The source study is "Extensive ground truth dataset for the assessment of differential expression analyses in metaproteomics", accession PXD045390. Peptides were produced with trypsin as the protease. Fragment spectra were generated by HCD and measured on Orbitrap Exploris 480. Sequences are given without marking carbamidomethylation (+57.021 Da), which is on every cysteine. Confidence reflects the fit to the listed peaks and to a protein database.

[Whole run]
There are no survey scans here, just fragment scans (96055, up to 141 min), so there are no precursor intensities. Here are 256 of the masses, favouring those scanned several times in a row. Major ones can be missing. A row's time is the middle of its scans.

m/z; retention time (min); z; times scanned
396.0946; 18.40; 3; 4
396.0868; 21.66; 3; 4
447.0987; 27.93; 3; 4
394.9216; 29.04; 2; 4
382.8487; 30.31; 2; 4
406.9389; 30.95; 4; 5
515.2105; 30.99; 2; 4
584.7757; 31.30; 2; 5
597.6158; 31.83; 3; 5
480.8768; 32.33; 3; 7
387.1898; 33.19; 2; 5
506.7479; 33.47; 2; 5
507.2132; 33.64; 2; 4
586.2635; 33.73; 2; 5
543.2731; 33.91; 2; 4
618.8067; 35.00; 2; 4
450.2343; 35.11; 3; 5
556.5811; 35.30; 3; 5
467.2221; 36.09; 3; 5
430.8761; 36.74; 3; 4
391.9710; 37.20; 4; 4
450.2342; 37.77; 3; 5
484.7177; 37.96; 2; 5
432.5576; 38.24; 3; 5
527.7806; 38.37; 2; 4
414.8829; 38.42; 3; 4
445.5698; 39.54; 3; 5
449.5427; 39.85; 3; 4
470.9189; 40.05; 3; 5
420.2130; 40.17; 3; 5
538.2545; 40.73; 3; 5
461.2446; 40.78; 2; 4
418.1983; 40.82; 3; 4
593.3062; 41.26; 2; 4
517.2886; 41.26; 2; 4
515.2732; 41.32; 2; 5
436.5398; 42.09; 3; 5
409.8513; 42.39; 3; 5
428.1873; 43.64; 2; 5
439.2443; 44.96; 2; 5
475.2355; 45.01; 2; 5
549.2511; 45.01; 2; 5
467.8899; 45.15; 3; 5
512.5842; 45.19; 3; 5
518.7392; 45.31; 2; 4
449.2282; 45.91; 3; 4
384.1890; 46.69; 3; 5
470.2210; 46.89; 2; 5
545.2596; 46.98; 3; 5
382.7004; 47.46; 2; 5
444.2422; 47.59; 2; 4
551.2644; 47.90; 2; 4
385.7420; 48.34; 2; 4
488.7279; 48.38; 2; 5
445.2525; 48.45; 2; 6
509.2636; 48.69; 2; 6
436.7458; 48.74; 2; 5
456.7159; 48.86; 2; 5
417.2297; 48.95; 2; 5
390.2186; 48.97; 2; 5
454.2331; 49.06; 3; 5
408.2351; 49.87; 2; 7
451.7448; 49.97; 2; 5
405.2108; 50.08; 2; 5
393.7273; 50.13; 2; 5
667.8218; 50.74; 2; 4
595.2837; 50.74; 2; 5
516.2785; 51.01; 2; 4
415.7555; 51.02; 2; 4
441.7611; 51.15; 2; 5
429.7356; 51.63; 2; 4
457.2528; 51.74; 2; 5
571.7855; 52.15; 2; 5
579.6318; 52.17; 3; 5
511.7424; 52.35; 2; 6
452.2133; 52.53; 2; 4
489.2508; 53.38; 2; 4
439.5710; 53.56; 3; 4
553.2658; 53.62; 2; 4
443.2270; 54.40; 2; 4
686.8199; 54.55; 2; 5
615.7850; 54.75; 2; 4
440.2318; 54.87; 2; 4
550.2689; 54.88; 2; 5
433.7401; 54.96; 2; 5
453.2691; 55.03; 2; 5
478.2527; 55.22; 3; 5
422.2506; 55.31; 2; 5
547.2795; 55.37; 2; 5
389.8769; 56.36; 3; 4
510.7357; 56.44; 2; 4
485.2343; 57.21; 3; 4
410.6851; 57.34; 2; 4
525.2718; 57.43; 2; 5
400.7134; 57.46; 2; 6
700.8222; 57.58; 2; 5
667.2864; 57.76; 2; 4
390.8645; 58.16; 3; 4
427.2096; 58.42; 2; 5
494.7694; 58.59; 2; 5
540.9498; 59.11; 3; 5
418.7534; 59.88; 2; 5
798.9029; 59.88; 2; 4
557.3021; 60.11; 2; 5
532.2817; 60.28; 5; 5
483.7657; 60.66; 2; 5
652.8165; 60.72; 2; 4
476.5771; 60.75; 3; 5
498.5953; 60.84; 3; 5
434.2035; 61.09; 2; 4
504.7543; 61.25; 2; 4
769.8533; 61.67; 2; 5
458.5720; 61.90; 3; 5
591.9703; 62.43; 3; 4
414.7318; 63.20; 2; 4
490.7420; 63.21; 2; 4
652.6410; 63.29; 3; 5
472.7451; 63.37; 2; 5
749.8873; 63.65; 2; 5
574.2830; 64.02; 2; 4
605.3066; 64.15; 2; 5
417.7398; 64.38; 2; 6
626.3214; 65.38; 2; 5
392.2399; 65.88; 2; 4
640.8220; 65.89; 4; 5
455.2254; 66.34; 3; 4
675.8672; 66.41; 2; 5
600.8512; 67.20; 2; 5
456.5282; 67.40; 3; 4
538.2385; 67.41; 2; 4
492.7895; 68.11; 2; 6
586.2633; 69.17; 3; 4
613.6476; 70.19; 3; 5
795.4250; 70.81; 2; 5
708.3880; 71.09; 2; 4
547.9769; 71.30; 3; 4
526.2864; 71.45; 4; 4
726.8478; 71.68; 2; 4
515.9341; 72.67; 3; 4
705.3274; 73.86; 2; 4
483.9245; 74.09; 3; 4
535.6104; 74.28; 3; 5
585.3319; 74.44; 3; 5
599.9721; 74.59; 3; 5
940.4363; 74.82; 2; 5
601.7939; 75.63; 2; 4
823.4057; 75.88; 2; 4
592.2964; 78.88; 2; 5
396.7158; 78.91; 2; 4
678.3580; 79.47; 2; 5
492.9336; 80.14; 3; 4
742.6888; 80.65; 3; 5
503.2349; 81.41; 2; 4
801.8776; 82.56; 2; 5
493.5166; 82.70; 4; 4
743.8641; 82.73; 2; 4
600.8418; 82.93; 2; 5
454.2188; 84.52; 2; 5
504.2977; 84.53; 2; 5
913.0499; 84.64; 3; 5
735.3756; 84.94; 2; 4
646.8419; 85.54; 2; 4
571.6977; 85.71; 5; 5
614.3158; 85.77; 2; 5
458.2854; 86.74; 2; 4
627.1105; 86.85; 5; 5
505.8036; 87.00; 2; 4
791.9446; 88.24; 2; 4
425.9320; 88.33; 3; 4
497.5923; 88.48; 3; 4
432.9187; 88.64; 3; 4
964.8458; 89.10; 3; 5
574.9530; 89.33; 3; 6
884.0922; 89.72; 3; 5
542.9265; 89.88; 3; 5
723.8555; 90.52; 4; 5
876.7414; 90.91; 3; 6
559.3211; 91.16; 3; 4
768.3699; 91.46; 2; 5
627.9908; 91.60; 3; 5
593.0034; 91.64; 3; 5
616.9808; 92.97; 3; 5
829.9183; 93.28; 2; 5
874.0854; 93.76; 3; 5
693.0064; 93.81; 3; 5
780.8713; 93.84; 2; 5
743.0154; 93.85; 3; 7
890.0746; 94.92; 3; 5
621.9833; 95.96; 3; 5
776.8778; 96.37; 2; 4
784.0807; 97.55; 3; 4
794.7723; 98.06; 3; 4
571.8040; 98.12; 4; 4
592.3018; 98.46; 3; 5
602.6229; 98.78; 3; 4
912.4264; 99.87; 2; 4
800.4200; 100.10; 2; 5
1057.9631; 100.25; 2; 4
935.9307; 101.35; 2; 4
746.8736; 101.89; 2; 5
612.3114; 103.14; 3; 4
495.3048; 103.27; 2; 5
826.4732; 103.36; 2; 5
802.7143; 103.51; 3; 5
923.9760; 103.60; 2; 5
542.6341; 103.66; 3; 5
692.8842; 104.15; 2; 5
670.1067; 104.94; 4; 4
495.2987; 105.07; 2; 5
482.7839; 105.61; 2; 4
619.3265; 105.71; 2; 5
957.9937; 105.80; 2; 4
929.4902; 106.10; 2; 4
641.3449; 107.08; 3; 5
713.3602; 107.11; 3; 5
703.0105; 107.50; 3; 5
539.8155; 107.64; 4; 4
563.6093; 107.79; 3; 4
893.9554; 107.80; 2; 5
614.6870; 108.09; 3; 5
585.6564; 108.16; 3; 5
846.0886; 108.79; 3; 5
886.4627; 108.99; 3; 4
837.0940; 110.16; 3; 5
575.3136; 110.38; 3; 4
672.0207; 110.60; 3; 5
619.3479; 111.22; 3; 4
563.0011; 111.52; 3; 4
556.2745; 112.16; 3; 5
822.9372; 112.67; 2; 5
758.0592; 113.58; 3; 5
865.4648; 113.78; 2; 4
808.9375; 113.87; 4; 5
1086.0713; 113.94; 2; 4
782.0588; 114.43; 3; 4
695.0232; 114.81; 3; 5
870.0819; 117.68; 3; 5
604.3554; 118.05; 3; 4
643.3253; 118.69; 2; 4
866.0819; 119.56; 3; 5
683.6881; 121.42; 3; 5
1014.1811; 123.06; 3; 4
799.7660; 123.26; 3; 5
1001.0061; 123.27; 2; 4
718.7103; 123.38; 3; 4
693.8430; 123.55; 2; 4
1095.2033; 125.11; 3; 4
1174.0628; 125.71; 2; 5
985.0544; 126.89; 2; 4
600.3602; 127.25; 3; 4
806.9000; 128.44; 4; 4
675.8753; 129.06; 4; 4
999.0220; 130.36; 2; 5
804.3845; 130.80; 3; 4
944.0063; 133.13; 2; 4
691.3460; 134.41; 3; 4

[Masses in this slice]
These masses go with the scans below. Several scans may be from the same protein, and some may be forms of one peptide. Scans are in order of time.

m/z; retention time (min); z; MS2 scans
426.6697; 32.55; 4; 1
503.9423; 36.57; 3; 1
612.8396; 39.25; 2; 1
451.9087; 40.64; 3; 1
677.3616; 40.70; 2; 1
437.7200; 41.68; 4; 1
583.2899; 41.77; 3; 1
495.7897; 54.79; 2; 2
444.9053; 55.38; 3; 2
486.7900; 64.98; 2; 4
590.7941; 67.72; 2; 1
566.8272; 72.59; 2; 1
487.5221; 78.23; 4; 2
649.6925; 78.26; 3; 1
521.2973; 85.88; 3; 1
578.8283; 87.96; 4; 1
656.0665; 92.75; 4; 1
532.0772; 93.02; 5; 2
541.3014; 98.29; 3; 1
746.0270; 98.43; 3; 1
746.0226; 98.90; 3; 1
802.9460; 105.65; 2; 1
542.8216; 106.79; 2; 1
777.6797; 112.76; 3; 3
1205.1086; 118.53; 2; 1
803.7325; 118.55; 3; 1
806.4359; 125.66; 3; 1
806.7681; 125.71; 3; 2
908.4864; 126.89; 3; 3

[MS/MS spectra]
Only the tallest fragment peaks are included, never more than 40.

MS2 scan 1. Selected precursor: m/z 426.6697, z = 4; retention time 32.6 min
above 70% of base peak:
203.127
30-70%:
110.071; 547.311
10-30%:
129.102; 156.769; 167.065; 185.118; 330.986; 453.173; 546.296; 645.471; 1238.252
Interpreted peaks: no ion series assigned
Candidates, best first:
- KNFFAEEDEEEDDS (prob. 50%)
From: SUI1 domain-containing protein (CHLRE_07g353550v5, A0A2K3DLH8, Chlamydomonas reinhardtii), if the peptide is right

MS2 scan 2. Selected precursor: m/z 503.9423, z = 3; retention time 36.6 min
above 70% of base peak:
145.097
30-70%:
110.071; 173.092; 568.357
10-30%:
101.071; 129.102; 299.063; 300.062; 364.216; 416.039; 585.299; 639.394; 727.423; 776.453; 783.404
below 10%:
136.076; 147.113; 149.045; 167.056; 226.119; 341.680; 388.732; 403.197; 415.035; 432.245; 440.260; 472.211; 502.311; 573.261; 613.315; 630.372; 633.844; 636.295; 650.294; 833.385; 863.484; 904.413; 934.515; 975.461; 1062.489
Interpreted peaks: y_4 502.311; y_5 +Q 630.372; y_6 +P 727.423; y_6++ 364.216; b_4 472.211; b_5 +I 585.299; b_6++ +P 341.680; b_7 +T 783.404; Q immonium 101.071
Candidates, best first:
- ERGEIPTPQAQKR (prob. 99%)
From: 23S rRNA (Guanosine-2'-O-)-methyltransferase RlmB (rlmB, Q1MIF9, Rhizobium johnstonii)
Probable second peptide in the scan: TATAERDPYAASHAPRPAK (4+), giving y_1 147.113; b_2 173.092; y_5 568.357; y_6 639.394; y_7 776.453; y_8 863.484

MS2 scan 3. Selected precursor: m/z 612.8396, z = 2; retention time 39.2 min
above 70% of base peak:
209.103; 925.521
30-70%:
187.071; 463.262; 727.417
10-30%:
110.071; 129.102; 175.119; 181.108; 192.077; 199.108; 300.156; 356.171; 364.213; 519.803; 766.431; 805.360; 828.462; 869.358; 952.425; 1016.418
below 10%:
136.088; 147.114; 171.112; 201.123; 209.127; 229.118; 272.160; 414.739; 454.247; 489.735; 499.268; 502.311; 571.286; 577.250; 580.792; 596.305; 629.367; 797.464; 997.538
Relative to scan 2, this peptide measures about 285.14 Da lighter. The peaks in common include scan 2's y_4, y_6 and y_6++. Moved by the same mass: scan 2's b_4 to 187.071 (b_2 here), b_5 to 300.156 (b_3 here).
Interpreted peaks: y_1 +R 175.119; y_4 +AQK 502.311; y_6 +PQ 727.417; y_6++ 364.213; y_7 +T 828.462; y_7++ 414.739; y_8 +P 925.521; y_8++ 463.262; y_9++ +I 519.803; b_2 +GE 187.071; b_3 +I 300.156; a_3 272.160; internal PT-CO 171.112; internal PT 199.108
Candidates, best first:
- GEIPTPQAQKR (prob. 95%)
From: 23S rRNA (Guanosine-2'-O-)-methyltransferase RlmB (rlmB, Q1MIF9, Rhizobium johnstonii)

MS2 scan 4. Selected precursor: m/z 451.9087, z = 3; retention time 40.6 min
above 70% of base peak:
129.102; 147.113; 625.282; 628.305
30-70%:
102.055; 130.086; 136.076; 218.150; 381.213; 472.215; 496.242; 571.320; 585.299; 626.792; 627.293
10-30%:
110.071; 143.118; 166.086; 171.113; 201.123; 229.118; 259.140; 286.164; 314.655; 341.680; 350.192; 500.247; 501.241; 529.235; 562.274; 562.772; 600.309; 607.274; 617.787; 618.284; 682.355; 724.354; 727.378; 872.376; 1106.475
Against scan 2, this peptide measures about 156.10 Da lighter. The peaks in common include that scan's b_4, b_5 and b_6++. Moved by the same mass, divided by the ion's charge: scan 2's y_6 to 571.320 (y_5 here), y_6++ to 286.164 (y_5++ here).
Interpreted peaks: y_1 +K 147.113; y_5 571.320; y_5++ 286.164; b_4 472.215; b_5 +I 585.299; b_6 +P 682.355; b_6++ 341.680; y_1-H2O 129.102; y_1-NH3 130.086; b_9-NH3++ 496.242; a_1 102.055
Candidates, best first:
- ERGEIPTPQAQK (prob. 85%)
From: 23S rRNA (Guanosine-2'-O-)-methyltransferase RlmB (rlmB, Q1MIF9, Rhizobium johnstonii)
Probable second peptide in the scan: VERDQVEDYAK (3+), giving y_2 218.150; b_2 229.118; y_3 381.213; b_4 500.247; y_5 625.282; b_5 628.305; y_6 724.354; b_6 727.378

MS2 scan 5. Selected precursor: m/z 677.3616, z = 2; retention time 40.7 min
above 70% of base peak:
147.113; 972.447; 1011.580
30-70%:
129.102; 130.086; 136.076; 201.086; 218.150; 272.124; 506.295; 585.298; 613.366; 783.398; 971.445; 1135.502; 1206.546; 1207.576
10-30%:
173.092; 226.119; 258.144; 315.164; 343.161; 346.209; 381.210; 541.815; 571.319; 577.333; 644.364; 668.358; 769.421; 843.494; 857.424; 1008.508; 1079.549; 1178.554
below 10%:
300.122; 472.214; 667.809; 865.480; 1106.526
The same neutral mass as scan 4, in a different charge state and at about the same time. Recurring here: scan 4's b_4, b_5, y_1 and y_5.
Interpreted peaks: y_1 +K 147.113; y_3 +AQ 346.209; y_5 +PQ 571.319; y_7 +PT 769.421; b_4 472.214; b_5 +I 585.298; b_7 +PT 783.398; b_9 +PQ 1008.508; b_10 +A 1079.549; y_1-H2O 129.102; y_1-NH3 130.086; y_2-NH3 258.144; y_8-NH3 865.480; parent-H2O++ 668.358
Candidates, best first:
- ERGEIPTPQAQK (prob. 99%)
From: 23S rRNA (Guanosine-2'-O-)-methyltransferase RlmB (rlmB, Q1MIF9, Rhizobium johnstonii)
Probable second peptide in the scan: AEAAPAAKPALTDK (2+), giving b_2 201.086; b_3 272.124; b_4 343.161; y_6 644.364; y_8 843.494; y_10 1011.580

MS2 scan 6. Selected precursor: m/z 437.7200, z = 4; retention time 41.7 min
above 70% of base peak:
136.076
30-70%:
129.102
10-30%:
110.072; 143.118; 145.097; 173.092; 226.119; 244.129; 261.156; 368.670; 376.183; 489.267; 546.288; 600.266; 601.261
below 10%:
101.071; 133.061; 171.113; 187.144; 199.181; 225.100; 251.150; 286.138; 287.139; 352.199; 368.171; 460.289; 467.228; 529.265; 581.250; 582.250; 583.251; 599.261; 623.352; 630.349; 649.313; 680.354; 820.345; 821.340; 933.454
Interpreted peaks: y_4 460.289; y_5 +Y 623.352; y_12++ 680.354; b_2 +TA 173.092; a_2 145.097; H immonium 110.072; Y immonium 136.076
Candidates, best first:
- TATDPSAKDTHYATLR (prob. 90%)
From: 23S rRNA (Guanosine-2'-O-)-methyltransferase RlmB (rlmB, Q1MIF9, Rhizobium johnstonii)
Probable second peptide in the scan: TLHSCYGLDKN (3+), giving y_1 133.061; y_2 261.156; b_3 352.199; y_3 376.183; y_4 489.267; y_5 546.288; b_5 599.261

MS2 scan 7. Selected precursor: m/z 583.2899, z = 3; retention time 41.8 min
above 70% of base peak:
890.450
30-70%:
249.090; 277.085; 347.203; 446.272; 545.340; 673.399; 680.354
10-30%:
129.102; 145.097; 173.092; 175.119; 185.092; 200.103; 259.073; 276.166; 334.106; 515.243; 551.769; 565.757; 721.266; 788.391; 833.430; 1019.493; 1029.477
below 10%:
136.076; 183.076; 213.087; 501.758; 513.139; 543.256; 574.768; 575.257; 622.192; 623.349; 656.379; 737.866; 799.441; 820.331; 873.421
Same neutral mass as scan 6, at another charge and at about the same time. Shared peaks include that scan's b_2, y_5 and y_12++.
Interpreted peaks: y_1 +R 175.119; y_5 623.349; y_12++ 680.354; y_13++ +D 737.866; y_14++ +T 788.391; b_2 +TA 173.092; a_2 145.097; Y immonium 136.076
Candidates, best first:
- TATDPSAKDTHYATLR (prob. 90%)
From: 23S rRNA (Guanosine-2'-O-)-methyltransferase RlmB (rlmB, Q1MIF9, Rhizobium johnstonii)
Probable second peptide in the scan: M(+15.99)EGCQVVATR (2+), giving y_2 276.166; b_2 277.085; b_3 334.106; y_3 347.203; y_4 446.272; y_5 545.340; b_5 622.192; y_6 673.399; b_6 721.266; b_7 820.331; y_7 833.430; y_8 890.450; y_9 1019.493

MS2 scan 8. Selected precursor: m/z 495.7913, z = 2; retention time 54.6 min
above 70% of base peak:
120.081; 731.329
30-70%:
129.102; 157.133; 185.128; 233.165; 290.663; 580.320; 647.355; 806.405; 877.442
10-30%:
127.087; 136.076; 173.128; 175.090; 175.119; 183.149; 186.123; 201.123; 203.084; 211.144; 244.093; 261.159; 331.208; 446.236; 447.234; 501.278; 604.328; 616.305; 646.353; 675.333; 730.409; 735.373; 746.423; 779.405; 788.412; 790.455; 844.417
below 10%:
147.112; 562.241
Interpreted peaks: y_1 +R 175.119; y_5 580.320; y_5++ 290.663; y_7 +PL 790.455; b_2 +TV 201.123; a_2 173.128
Candidates, best first:
- TVPLPPPNR (prob. 90%)
From: Histidine phosphatase family protein (RL2644, Q1MFZ1, Rhizobium johnstonii)
Probable second peptide in the scan: IAAMESAGIK (2+), giving y_1 147.112; b_2 185.128; y_6 604.328; y_7 735.373; y_8 806.405; b_9 844.417; y_9 877.442

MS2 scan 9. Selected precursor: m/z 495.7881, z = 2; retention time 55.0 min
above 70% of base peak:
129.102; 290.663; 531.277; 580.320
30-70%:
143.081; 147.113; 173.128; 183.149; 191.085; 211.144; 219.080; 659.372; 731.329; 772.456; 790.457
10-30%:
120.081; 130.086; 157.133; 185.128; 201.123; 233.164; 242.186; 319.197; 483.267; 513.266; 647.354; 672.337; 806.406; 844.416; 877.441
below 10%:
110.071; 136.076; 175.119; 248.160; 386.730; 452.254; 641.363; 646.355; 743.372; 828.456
The same precursor as scan 8 and at about the same time. The peaks in common include scan 8's b_2, y_1, y_5, y_5++ and y_7.
Interpreted peaks: y_1 +R 175.119; y_4 +PPN 483.267; y_5 +P 580.320; y_5++ 290.663; y_7 +PL 790.457; b_2 +TV 201.123; a_2 173.128
Candidates, best first:
- TVPLPPPNR (prob. 98%)
From: Histidine phosphatase family protein (RL2644, Q1MFZ1, Rhizobium johnstonii)

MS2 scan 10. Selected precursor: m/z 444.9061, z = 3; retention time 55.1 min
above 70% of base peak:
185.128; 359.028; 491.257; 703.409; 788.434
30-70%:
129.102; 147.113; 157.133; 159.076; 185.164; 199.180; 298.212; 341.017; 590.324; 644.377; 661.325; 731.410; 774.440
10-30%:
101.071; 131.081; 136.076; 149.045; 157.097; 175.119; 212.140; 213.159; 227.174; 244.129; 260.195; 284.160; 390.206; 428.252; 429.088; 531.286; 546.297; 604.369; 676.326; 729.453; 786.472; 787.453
Interpreted peaks: no ion series assigned
Candidates, best first: unassigned

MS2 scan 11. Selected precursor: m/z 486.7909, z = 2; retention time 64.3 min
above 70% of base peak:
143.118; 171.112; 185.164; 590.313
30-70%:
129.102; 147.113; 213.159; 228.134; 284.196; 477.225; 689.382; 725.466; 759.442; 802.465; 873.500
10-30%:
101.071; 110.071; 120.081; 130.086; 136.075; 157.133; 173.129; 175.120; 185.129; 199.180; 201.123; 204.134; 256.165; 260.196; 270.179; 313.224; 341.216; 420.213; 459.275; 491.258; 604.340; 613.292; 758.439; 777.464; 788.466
Interpreted peaks: y_1 +K 147.113; y_2 +G 204.134; y_5 +GSE 477.225; y_6 +L 590.313; y_7 +V 689.382; y_8 +L 802.465; y_9 +A 873.500; b_2 +VA 171.112; b_3 +L 284.196; y_1-H2O 129.102; y_1-NH3 130.086; a_2 143.118; internal AL-CO 157.133; internal AL 185.129; internal LV-CO 185.164; internal LV 213.159; internal VLG 270.179
Candidates, best first:
- VALVLGSEGK (prob. 99%)
From: 23S rRNA (Guanosine-2'-O-)-methyltransferase RlmB (rlmB, Q1MIF9, Rhizobium johnstonii)

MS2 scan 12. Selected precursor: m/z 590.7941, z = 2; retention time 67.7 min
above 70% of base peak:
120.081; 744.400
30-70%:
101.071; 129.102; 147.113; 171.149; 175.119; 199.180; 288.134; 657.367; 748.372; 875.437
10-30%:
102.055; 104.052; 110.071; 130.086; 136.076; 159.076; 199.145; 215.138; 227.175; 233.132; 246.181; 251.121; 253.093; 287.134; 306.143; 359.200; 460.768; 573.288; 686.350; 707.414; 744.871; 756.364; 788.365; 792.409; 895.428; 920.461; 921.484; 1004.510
Interpreted peaks: y_1 +R 175.119; y_3 +PS 359.200; y_6 +GQL 657.367; y_7 +S 744.400; y_8 +M 875.437; b_2 +AS 159.076; b_3 +F 306.143; y_9-H2O 1004.510; b_3-H2O 288.134; Q immonium 101.071; M immonium 104.052; F immonium 120.081
Candidates, best first:
- ASFMSGQLPSR (prob. 99%)
From: Choline-sulfatase (betC, Q1M5V7, Rhizobium johnstonii)

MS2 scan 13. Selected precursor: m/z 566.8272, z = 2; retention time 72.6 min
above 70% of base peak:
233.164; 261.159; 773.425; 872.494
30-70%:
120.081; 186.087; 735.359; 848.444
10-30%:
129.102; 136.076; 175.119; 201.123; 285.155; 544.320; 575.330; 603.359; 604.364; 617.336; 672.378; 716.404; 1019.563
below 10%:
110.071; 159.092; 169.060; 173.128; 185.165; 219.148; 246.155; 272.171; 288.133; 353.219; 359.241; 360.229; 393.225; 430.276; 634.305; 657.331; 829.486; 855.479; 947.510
Interpreted peaks: y_1 +R 175.119; y_2 +A 246.155; y_3 +L 359.241; y_4 +A 430.276; y_5 +N 544.320; y_6 +Q 672.378; y_7 +T 773.425; y_8 +V 872.494; y_9 +F 1019.563; b_2 +LF 261.159; b_3 +V 360.229; a_2 233.164; internal VT-CO 173.128; internal VT 201.123; F immonium 120.081
Candidates, best first:
- LFVTQNALAR (prob. 99%)
From: 23S rRNA (Guanosine-2'-O-)-methyltransferase RlmB (rlmB, Q1MIF9, Rhizobium johnstonii)
Probable second peptide in the scan: ANVICPGFVR (2+), giving b_2 186.087; b_3 285.155; y_5 575.330; y_6 735.359; y_7 848.444; y_8 947.510

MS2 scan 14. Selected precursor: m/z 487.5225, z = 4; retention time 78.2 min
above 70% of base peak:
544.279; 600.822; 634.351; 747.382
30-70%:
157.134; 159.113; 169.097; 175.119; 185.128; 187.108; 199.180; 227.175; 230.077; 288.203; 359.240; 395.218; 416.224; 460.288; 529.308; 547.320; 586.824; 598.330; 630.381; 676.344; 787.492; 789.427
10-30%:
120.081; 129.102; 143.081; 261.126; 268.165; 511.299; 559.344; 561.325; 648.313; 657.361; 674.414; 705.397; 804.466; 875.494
Interpreted peaks: y_1 +R 175.119; y_2 +L 288.203; y_3 +A 359.240; y_4 +T 460.288; y_5 +S 547.320; y_6 +S 634.351; b_2 +AA 143.081; b_10++ 544.279; b_11++ +L 600.822; b_12++ +I 657.361; y_5-H2O 529.308
Candidates, best first:
- AADKGYRPDLLISSTALR (prob. 99%)
From: Histidine phosphatase family protein (RL2644, Q1MFZ1, Rhizobium johnstonii)

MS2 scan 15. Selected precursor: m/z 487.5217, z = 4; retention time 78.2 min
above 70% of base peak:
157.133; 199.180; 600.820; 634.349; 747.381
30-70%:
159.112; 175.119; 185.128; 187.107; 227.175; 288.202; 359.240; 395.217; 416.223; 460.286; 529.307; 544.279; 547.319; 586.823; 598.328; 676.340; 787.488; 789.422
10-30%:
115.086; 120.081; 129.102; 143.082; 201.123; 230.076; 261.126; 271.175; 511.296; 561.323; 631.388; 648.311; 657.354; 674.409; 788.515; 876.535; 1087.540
The same precursor as scan 14 and at about the same time. The peaks in common include scan 14's b_10++, b_11++, y_1, y_2, y_3, y_4, y_5 and y_6.
Interpreted peaks: y_1 +R 175.119; y_2 +L 288.202; y_3 +A 359.240; y_4 +T 460.286; y_5 +S 547.319; y_6 +S 634.349; b_2 +AA 143.082; b_10 1087.540; b_10++ 544.279; b_11++ +L 600.820; y_2-NH3 271.175; y_5-H2O 529.307; a_2 115.086
Candidates, best first:
- AADKGYRPDLLISSTALR (prob. 99%)
From: Histidine phosphatase family protein (RL2644, Q1MFZ1, Rhizobium johnstonii)

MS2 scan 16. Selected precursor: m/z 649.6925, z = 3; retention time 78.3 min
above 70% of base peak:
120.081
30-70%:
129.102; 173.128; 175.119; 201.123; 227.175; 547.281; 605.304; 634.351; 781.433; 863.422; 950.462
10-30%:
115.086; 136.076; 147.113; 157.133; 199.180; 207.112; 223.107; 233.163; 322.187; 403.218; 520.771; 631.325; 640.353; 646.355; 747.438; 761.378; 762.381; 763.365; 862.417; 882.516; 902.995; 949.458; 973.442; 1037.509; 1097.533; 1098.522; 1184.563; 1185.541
Interpreted peaks: y_1 +R 175.119; y_6 634.351; y_7 +I 747.438; y_14++ 781.433; y_16++ +DK 902.995; b_7 762.381; a_2 115.086; Y immonium 136.076
Candidates, best first:
- AADKGYRPDLLISSTALR (prob. 90%)
From: Histidine phosphatase family protein (RL2644, Q1MFZ1, Rhizobium johnstonii)

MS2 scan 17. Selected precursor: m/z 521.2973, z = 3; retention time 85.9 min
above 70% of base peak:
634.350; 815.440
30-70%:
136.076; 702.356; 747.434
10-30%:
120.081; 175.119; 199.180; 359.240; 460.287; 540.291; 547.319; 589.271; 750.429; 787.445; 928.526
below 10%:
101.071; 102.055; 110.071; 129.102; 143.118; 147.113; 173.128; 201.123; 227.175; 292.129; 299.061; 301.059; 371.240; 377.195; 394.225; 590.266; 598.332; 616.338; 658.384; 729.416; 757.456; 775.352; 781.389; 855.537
Relative to scan 16, this peptide measures about 385.19 Da lighter. Shared peaks include scan 16's y_1, y_6 and y_7. Moved by the same mass: that scan's b_7 to 377.195 (b_3 here).
Interpreted peaks: y_1 +R 175.119; y_3 +AL 359.240; y_4 +T 460.287; y_5 +S 547.319; y_6 +S 634.350; y_7 +I 747.434; b_3 +GYR 377.195; b_5 +PD 589.271; b_6 +L 702.356; b_7 +L 815.440; b_8 +I 928.526; y_6-H2O 616.338; a_7 787.445; internal IS-CO 173.128; internal LL-CO 199.180; internal IS 201.123; internal LL 227.175; Y immonium 136.076
Candidates, best first:
- GYRPDLLISSTALR (prob. 99%)
From: Histidine phosphatase family protein (RL2644, Q1MFZ1, Rhizobium johnstonii)

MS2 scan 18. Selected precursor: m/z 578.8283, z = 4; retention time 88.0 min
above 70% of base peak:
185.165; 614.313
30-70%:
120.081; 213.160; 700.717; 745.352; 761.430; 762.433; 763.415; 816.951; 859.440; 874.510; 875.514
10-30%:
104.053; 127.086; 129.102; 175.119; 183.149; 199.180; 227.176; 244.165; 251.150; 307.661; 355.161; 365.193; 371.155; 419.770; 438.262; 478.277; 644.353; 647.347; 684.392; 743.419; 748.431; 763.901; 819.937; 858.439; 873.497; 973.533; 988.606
Interpreted peaks: y_1 +R 175.119; y_7++ 419.770; y_12++ 684.392; y_13++ +Q 748.431; y_14++ +H 816.951; y_15++ +I 873.497; y_17++ +EA 973.533; y_19+++ +GP 700.717; b_2 +VL 213.160; a_2 185.165; internal GPEA 355.161; M immonium 104.053
Candidates, best first:
- VLGPEAIHQGVMLETRPLPVR (prob. 90%)
From: 23S rRNA (Guanosine-2'-O-)-methyltransferase RlmB (rlmB, Q1MIF9, Rhizobium johnstonii)
Probable second peptide in the scan: LHNIPSVIIMPSDAPK (3+), giving y_2 244.165; b_2 251.150; b_3 365.193; b_4 478.277; y_6 614.313; y_7 745.352; b_7 761.430; y_8 858.439; b_8 874.510

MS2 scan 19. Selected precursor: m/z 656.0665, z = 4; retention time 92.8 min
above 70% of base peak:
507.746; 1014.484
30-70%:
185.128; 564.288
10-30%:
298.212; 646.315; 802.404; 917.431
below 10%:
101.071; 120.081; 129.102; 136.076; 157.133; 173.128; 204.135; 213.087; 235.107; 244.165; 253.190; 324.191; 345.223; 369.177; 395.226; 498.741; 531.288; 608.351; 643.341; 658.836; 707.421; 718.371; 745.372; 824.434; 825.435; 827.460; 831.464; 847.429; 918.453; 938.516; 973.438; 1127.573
Interpreted peaks: y_7 718.371; y_8 +I 831.464; y_13++ 658.836; y_1-H2O 129.102; y_11-NH3 1127.573; a_2 235.107; F immonium 120.081
Candidates, best first:
- DFDRPLNENGFGDAEIIADKAADK (prob. 60%)
From: Histidine phosphatase family protein (RL2644, Q1MFZ1, Rhizobium johnstonii), if the peptide is right
Probable second peptide in the scan: IALPDGVDADIGR (2+), giving b_2 185.128; b_3 298.212; y_3 345.223; y_5 531.288; y_6 646.315; y_8 802.404; y_9 917.431; y_10 1014.484

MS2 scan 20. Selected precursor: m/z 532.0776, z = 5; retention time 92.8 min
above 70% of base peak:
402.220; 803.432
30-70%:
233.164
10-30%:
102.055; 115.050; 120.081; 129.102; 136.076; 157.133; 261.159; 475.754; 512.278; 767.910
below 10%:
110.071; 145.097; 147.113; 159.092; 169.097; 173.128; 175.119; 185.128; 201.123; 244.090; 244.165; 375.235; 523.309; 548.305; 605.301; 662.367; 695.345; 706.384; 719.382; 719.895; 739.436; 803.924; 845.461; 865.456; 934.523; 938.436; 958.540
Interpreted peaks: y_1 +R 175.119; y_3 +TV 375.235; y_7 845.461; y_8 +L 958.540; y_9++ +H 548.305; y_12++ +DQV 719.382; y_13++ +P 767.910; y_13+++ 512.278; y_14++ +A 803.432; b_2 +GG 115.050; b_3 +E 244.090; b_9 938.436; E immonium 102.055; H immonium 110.071; Y immonium 136.076; W immonium 159.092
Candidates, best first:
- GGEDWKPPALAPDQVHLYGLHTVR (prob. 90%)
From: 23S rRNA (Guanosine-2'-O-)-methyltransferase RlmB (rlmB, Q1MIF9, Rhizobium johnstonii)

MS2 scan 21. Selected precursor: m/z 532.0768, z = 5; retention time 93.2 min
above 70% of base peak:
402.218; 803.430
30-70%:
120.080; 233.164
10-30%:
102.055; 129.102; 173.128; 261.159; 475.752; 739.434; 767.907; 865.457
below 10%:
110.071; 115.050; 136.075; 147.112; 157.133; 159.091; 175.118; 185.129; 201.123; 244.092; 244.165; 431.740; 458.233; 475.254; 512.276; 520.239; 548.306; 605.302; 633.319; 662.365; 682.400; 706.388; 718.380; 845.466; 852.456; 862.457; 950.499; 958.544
The same precursor as scan 20 and at about the same time. The peaks in common include that scan's b_3, y_1, y_7, y_8, y_9++, y_13++, y_13+++ and y_14++.
Interpreted peaks: y_1 +R 175.118; y_6 682.400; y_7 +Y 845.466; y_8 +L 958.544; y_9++ +H 548.306; y_13++ 767.907; y_13+++ 512.276; y_14++ +A 803.430; b_2 +GG 115.050; b_3 +E 244.092; E immonium 102.055; H immonium 110.071; Y immonium 136.075; W immonium 159.091
Candidates, best first:
- GGEDWKPPALAPDQVHLYGLHTVR (prob. 90%)
From: 23S rRNA (Guanosine-2'-O-)-methyltransferase RlmB (rlmB, Q1MIF9, Rhizobium johnstonii)

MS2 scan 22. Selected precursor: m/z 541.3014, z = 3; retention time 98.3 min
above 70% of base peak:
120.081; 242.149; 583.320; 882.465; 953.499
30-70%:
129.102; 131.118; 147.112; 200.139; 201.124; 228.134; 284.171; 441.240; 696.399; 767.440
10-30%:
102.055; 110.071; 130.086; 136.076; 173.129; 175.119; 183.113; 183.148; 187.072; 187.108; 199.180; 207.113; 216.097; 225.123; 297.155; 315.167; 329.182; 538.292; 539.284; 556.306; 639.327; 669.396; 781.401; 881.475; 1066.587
Interpreted peaks: y_1 +K 147.112; y_2 +H 284.171; y_5 +GEL 583.320; y_6 +L 696.399; y_7 +A 767.440; y_8 +D 882.465; y_9 +A 953.499; y_10 +L 1066.587; b_2 +IQ 242.149; b_5 +VTN 556.306; b_6 +L 669.396; y_1-H2O 129.102; y_1-NH3 130.086; b_2-NH3 225.123; b_5-H2O 538.292; b_5-NH3 539.284; internal VT-CO 173.129; internal VT-H2O 183.113; internal AD 187.072; internal QV-CO 200.139; internal VT 201.124; internal TN 216.097; internal QV 228.134; internal VTN-H2O 297.155; internal VTN 315.167; internal QVT 329.182; E immonium 102.055; H immonium 110.071
Candidates, best first:
- IQVTNLADALGELHK (prob. 99%)
From: 23S rRNA (Guanosine-2'-O-)-methyltransferase RlmB (rlmB, Q1MIF9, Rhizobium johnstonii)

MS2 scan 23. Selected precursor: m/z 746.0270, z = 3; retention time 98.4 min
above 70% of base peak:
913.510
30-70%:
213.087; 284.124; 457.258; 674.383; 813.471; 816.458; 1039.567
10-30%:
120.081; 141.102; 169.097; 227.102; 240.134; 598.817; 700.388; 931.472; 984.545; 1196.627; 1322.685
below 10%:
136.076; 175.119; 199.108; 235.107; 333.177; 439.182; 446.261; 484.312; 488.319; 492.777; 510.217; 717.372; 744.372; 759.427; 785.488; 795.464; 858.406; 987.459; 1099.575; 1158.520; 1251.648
Interpreted peaks: y_3 +ADK 333.177; y_4 +I 446.261; y_7 +AEI 759.427; y_9 +GD 931.472; b_6 744.372; b_7 +N 858.406; b_8 +E 987.459; b_10 +NG 1158.520; a_2 235.107; F immonium 120.081
Candidates, best first:
- DFDRPLNENGFGDAEIIADK (prob. 90%)
From: Histidine phosphatase family protein (RL2644, Q1MFZ1, Rhizobium johnstonii)
Probable second peptide in the scan: KLEITDLPEPDAPAAGEVTLR (3+), giving y_1 175.119; b_4 484.312; y_4 488.319; y_6 674.383; b_6 700.388; b_7 813.471; y_8 816.458; y_9 913.510; y_10 984.545; b_9 1039.567; y_11 1099.575; y_12 1196.627; b_11 1251.648; b_12 1322.685

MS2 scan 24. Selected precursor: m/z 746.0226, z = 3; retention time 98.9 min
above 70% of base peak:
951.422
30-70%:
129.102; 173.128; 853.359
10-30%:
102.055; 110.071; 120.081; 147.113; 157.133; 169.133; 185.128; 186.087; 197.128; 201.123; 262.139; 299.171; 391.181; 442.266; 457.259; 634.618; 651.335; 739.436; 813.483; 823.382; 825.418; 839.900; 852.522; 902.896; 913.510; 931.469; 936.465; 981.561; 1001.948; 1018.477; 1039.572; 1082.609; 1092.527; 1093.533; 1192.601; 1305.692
Interpreted peaks: y_1 +K 147.113; y_2 +D 262.139; y_9 931.469; y_1-H2O 129.102; E immonium 102.055; F immonium 120.081
Candidates, best first:
- DFDRPLNENGFGDAEIIADK (prob. 60%)
From: Histidine phosphatase family protein (RL2644, Q1MFZ1, Rhizobium johnstonii), if the peptide is right
Probable second peptide in the scan: IAKEPISLETPVGDEEDSHLGDFIEDK (4+), giving b_2 185.128; y_3 391.181; b_4 442.266; y_5 651.335; b_7 739.436; y_7 823.382; b_8 852.522; y_8 936.465; b_9 981.561; b_10 1082.609

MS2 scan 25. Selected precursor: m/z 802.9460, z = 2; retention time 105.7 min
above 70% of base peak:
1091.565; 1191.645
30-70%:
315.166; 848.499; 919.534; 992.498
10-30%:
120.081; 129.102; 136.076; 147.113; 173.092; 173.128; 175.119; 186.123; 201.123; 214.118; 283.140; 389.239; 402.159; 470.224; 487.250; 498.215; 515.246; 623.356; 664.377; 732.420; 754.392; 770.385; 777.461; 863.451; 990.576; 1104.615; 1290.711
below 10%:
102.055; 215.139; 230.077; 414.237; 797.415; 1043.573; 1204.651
Interpreted peaks: y_1 +R 175.119; y_6 664.377; y_7 +I 777.461; y_8 +A 848.499; y_9 +A 919.534; y_10 +A 990.576; y_11 +N 1104.615; y_12 +S 1191.645; y_13 +V 1290.711; b_2 +SL 201.123; b_3 +N 315.166; b_4 +V 414.237; a_2 173.128; internal NV-CO 186.123; internal NV 214.118; Y immonium 136.076
Candidates, best first:
- SLNVSNAAAIALYAAR (prob. 99%)
From: 23S rRNA (Guanosine-2'-O-)-methyltransferase RlmB (rlmB, Q1MIF9, Rhizobium johnstonii)
Probable second peptide in the scan: ATDNIVEMTEIIEK (2+), giving y_1 147.113; b_2 173.092; y_3 389.239; b_4 402.159; b_5 515.246; y_7 863.451; y_8 992.498; y_9 1091.565; y_10 1204.651

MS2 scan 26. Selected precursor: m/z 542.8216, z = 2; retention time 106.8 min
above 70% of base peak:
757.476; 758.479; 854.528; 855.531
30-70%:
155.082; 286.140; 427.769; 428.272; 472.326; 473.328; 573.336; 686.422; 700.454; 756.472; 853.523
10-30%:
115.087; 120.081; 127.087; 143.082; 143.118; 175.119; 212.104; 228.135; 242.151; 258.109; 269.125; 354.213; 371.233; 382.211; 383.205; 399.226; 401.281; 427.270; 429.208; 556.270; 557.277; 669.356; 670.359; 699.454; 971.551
Interpreted peaks: y_1 +R 175.119; y_5 573.336; y_6 +L 686.422; y_9 +GDI 971.551; b_3 +IGD 286.140; b_4 +I 399.226; a_2 143.118
Candidates, best first:
- IGDILGVLER (prob. 50%)
- IGDIIGVLER (prob. 50%)
From: Choline-sulfatase (betC, Q1M5V7, Rhizobium johnstonii)

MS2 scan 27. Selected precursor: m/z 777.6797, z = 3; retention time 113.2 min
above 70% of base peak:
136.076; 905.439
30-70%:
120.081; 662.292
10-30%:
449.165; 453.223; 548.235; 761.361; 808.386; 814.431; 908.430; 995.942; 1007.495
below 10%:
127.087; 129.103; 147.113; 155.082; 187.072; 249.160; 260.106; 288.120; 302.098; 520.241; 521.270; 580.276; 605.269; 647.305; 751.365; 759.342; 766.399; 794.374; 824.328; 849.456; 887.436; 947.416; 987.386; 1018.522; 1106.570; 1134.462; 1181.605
Interpreted peaks: no ion series assigned
Candidates, best first: unknown

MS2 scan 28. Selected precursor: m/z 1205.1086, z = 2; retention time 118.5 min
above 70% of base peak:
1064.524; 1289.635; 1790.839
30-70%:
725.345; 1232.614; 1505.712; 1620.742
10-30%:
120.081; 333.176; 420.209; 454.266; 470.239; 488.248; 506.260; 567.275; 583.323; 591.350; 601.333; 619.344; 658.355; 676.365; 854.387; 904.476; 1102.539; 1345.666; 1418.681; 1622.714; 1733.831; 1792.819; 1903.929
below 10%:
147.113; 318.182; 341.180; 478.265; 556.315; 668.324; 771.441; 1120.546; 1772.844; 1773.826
Interpreted peaks: y_1 +K 147.113; y_3 +GE 333.176; y_4 +S 420.209; y_5 +F 567.275; y_6 +T 668.324; y_7 +G 725.345; y_8 +E 854.387; y_10 +PL 1064.524; y_12 +PA 1232.614; y_13 +G 1289.635; y_14 +E 1418.681; y_15 +S 1505.712; y_16 +D 1620.742; y_17 +L 1733.831; y_18 +G 1790.839; y_19 +I 1903.929; b_3 +LGF 318.182; b_5 +ST 506.260; b_6 +I 619.344; b_7 +G 676.365; b_9 +LD 904.476; b_11 +SE 1120.546; b_14 +GPA 1345.666; y_18-H2O 1772.844; y_18-NH3 1773.826; b_5-H2O 488.248; b_6-H2O 601.333; b_7-H2O 658.355; b_8-H2O 771.441; b_11-H2O 1102.539; a_5 478.265; a_6 591.350; F immonium 120.081
Candidates, best first:
- LGFSTIGLDSEGPAPLEGTFSGEK (prob. 90%)
From: 23S rRNA (Guanosine-2'-O-)-methyltransferase RlmB (rlmB, Q1MIF9, Rhizobium johnstonii)

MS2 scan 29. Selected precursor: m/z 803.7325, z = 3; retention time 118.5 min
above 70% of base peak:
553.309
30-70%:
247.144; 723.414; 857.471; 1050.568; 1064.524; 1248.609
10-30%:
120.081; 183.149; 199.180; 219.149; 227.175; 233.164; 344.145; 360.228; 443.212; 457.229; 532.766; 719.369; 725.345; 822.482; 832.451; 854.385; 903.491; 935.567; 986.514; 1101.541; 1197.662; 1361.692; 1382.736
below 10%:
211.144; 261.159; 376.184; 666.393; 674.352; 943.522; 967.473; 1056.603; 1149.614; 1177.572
The same neutral mass as scan 28, at another charge and at about the same time. The peaks in common include scan 28's y_7, y_8 and y_10.
Interpreted peaks: y_7 725.345; y_8 +E 854.385; y_9 +L 967.473; y_10 +P 1064.524; y_10++ 532.766; b_12 1177.572; F immonium 120.081
Candidates, best first:
- LGFSTIGLDSEGPAPLEGTFSGEK (prob. 60%)
From: 23S rRNA (Guanosine-2'-O-)-methyltransferase RlmB (rlmB, Q1MIF9, Rhizobium johnstonii), if the peptide is right
Probable second peptide in the scan: IDDLVFAITSDAAVR (2+), giving b_3 344.145; b_4 457.229; y_7 719.369; y_8 832.451; y_9 903.491

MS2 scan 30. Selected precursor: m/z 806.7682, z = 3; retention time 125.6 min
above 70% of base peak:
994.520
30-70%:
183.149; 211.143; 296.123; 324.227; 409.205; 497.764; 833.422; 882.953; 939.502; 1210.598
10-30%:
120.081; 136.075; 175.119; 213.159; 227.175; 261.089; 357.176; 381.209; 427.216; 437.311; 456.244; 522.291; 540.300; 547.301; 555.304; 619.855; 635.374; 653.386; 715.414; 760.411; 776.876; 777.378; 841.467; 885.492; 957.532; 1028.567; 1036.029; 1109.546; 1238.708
Interpreted peaks: y_1 +R 175.119; y_5 547.301; y_7 +NV 760.411; y_9 +PH 994.520; y_9++ 497.764; y_10 +D 1109.546; y_11 +T 1210.598; y_14++ +DQV 776.876; y_15++ +L 833.422; y_16++ +V 882.953; y_17++ +L 939.502; b_4 427.216; b_5 +L 540.300; b_6 +L 653.386; b_3-H2O 296.123; b_4-H2O 409.205; b_5-H2O 522.291; b_6-H2O 635.374; internal PL-CO 183.149; internal PL 211.143; internal LV 213.159; internal LL 227.175; internal PLL 324.227; internal LDQ 357.176; internal PLLL 437.311; internal VLDQ 456.244; y_14++ iso1 777.378
Candidates, best first:
- ESPLLLVLDQVTDPHNVGAIMR at M+1 (prob. 99%)
From: 23S rRNA (Guanosine-2'-O-)-methyltransferase RlmB (rlmB, Q1MIF9, Rhizobium johnstonii)

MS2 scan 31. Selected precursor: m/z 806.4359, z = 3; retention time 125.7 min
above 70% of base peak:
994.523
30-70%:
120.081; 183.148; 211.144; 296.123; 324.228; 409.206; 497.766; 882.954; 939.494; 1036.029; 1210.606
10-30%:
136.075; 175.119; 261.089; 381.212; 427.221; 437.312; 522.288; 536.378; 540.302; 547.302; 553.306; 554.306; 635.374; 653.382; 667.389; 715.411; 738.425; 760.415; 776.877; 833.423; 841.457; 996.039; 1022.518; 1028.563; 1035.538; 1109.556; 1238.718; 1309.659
Interpreted peaks: y_1 +R 175.119; y_5 547.302; y_7 +NV 760.415; y_9 +PH 994.523; y_9++ 497.766; y_10 +D 1109.556; y_11 +T 1210.606; y_12 +V 1309.659; y_14++ +DQ 776.877; y_15++ +L 833.423; y_16++ +V 882.954; y_17++ +L 939.494; y_18++ +L 996.039; b_4 427.221; b_5 +L 540.302; b_6 +L 653.382; b_3-H2O 296.123; b_4-H2O 409.206; b_5-H2O 522.288; b_6-H2O 635.374; internal PL-CO 183.148; internal PL 211.144; internal PLL 324.228; internal PLLL 437.312; internal PLLLV 536.378
Candidates, best first:
- ESPLLLVLDQVTDPHNVGAIMR (prob. 99%)
From: 23S rRNA (Guanosine-2'-O-)-methyltransferase RlmB (rlmB, Q1MIF9, Rhizobium johnstonii)

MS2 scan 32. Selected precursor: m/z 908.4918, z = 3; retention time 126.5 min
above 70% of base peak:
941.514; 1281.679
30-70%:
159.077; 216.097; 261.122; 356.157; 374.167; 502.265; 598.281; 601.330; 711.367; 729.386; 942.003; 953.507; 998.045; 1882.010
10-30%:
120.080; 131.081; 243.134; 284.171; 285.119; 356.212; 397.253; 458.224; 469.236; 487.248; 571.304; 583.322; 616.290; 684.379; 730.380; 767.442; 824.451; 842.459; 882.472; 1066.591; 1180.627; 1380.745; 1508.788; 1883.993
Against scan 22, this peptide measures about 1101.57 Da heavier. Recurring here: that scan's y_2, y_5, y_7, y_8, y_9 and y_10.
Interpreted peaks: y_2 +HK 284.171; y_3 +L 397.253; y_5 +GE 583.322; y_7 +AL 767.442; y_8 +D 882.472; y_9 +A 953.507; y_10 +L 1066.591; y_11 +N 1180.627; y_12 +T 1281.679; y_13 +V 1380.745; y_14 +Q 1508.788; y_17 +PYI 1882.010; y_17++ 941.514; y_18++ +I 998.045; b_2 +SA 159.077; b_5 +SGA 374.167; b_6 +L 487.248; b_7 +E 616.290; b_8 +L 729.386; b_9 +I 842.459; b_4-H2O 285.119; b_5-H2O 356.157; b_6-H2O 469.236; b_7-H2O 598.281; b_8-H2O 711.367; b_9-H2O 824.451; a_2 131.081; internal TN 216.097; internal LE 243.134; internal PY 261.122; internal PYIQ 502.265; internal PYIQV 601.330
Candidates, best first:
- SASGALELIPYIQVTNLADALGELHK (prob. 99%)
From: 23S rRNA (Guanosine-2'-O-)-methyltransferase RlmB (rlmB, Q1MIF9, Rhizobium johnstonii)

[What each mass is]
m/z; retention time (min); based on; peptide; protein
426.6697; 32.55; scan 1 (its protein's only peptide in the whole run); KNFFAEEDEEEDDS (only a guess); SUI1 domain-containing protein (A0A2K3DLH8), if the peptide is right (rests on one peptide)
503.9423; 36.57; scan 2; ERGEIPTPQAQKR; rlmB
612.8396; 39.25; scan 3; GEIPTPQAQKR; rlmB
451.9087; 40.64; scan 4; ERGEIPTPQAQK; rlmB
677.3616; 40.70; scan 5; ERGEIPTPQAQK; rlmB
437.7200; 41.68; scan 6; TATDPSAKDTHYATLR; rlmB
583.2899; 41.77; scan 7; TATDPSAKDTHYATLR; rlmB
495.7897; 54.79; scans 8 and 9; TVPLPPPNR; Histidine phosphatase family protein (Q1MFZ1)
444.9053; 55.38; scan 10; unknown; -
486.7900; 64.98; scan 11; VALVLGSEGK; rlmB
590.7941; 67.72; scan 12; ASFMSGQLPSR; betC
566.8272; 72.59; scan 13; LFVTQNALAR; rlmB
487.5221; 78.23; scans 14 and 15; AADKGYRPDLLISSTALR; Histidine phosphatase family protein (Q1MFZ1)
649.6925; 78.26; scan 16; AADKGYRPDLLISSTALR; Histidine phosphatase family protein (Q1MFZ1)
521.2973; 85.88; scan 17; GYRPDLLISSTALR; Histidine phosphatase family protein (Q1MFZ1)
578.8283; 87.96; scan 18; VLGPEAIHQGVMLETRPLPVR; rlmB
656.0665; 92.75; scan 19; DFDRPLNENGFGDAEIIADKAADK (uncertain); Histidine phosphatase family protein (Q1MFZ1), if the peptide is right
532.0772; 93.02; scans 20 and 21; GGEDWKPPALAPDQVHLYGLHTVR; rlmB
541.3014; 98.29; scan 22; IQVTNLADALGELHK; rlmB
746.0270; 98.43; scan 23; DFDRPLNENGFGDAEIIADK; Histidine phosphatase family protein (Q1MFZ1)
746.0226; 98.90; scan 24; DFDRPLNENGFGDAEIIADK (uncertain); Histidine phosphatase family protein (Q1MFZ1), if the peptide is right
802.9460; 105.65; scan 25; SLNVSNAAAIALYAAR; rlmB
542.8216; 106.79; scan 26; IGDILGVLER (I or L uncertain); betC
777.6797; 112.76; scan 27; unknown; -
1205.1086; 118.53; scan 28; LGFSTIGLDSEGPAPLEGTFSGEK; rlmB
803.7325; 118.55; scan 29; LGFSTIGLDSEGPAPLEGTFSGEK (uncertain); rlmB, if the peptide is right
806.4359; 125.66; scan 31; ESPLLLVLDQVTDPHNVGAIMR; rlmB
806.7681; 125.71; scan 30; ESPLLLVLDQVTDPHNVGAIMR at M+1; rlmB
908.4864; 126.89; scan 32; SASGALELIPYIQVTNLADALGELHK; rlmB

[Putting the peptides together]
- Scans 2, 3, 4, 5, 6, 7, 11, 13, 18, 20, 21, 22, 25, 28, 30, 31 and 32: 13 peptides of 23S rRNA (Guanosine-2'-O-)-methyltransferase RlmB (rlmB, Q1MIF9, Rhizobium johnstonii). These scans cover residues 11-26, 35-47, 50-73, 86-95, 118-138, 145-166, 193-252 and 276-291 of its 296 residues. Scan 29 may belong here too.
- Scans 8, 9, 14, 15, 16, 17 and 23: 4 peptides of Histidine phosphatase family protein (RL2644, Q1MFZ1, Rhizobium johnstonii). These scans cover residues 2-10 and 28-65 of its 164 residues. Scans 19 and 24 may belong here too.
- Scans 12 and 26: 2 peptides of Choline-sulfatase (betC, Q1M5V7, Rhizobium johnstonii). These scans cover residues 57-67 and 268-277 of its 502 residues.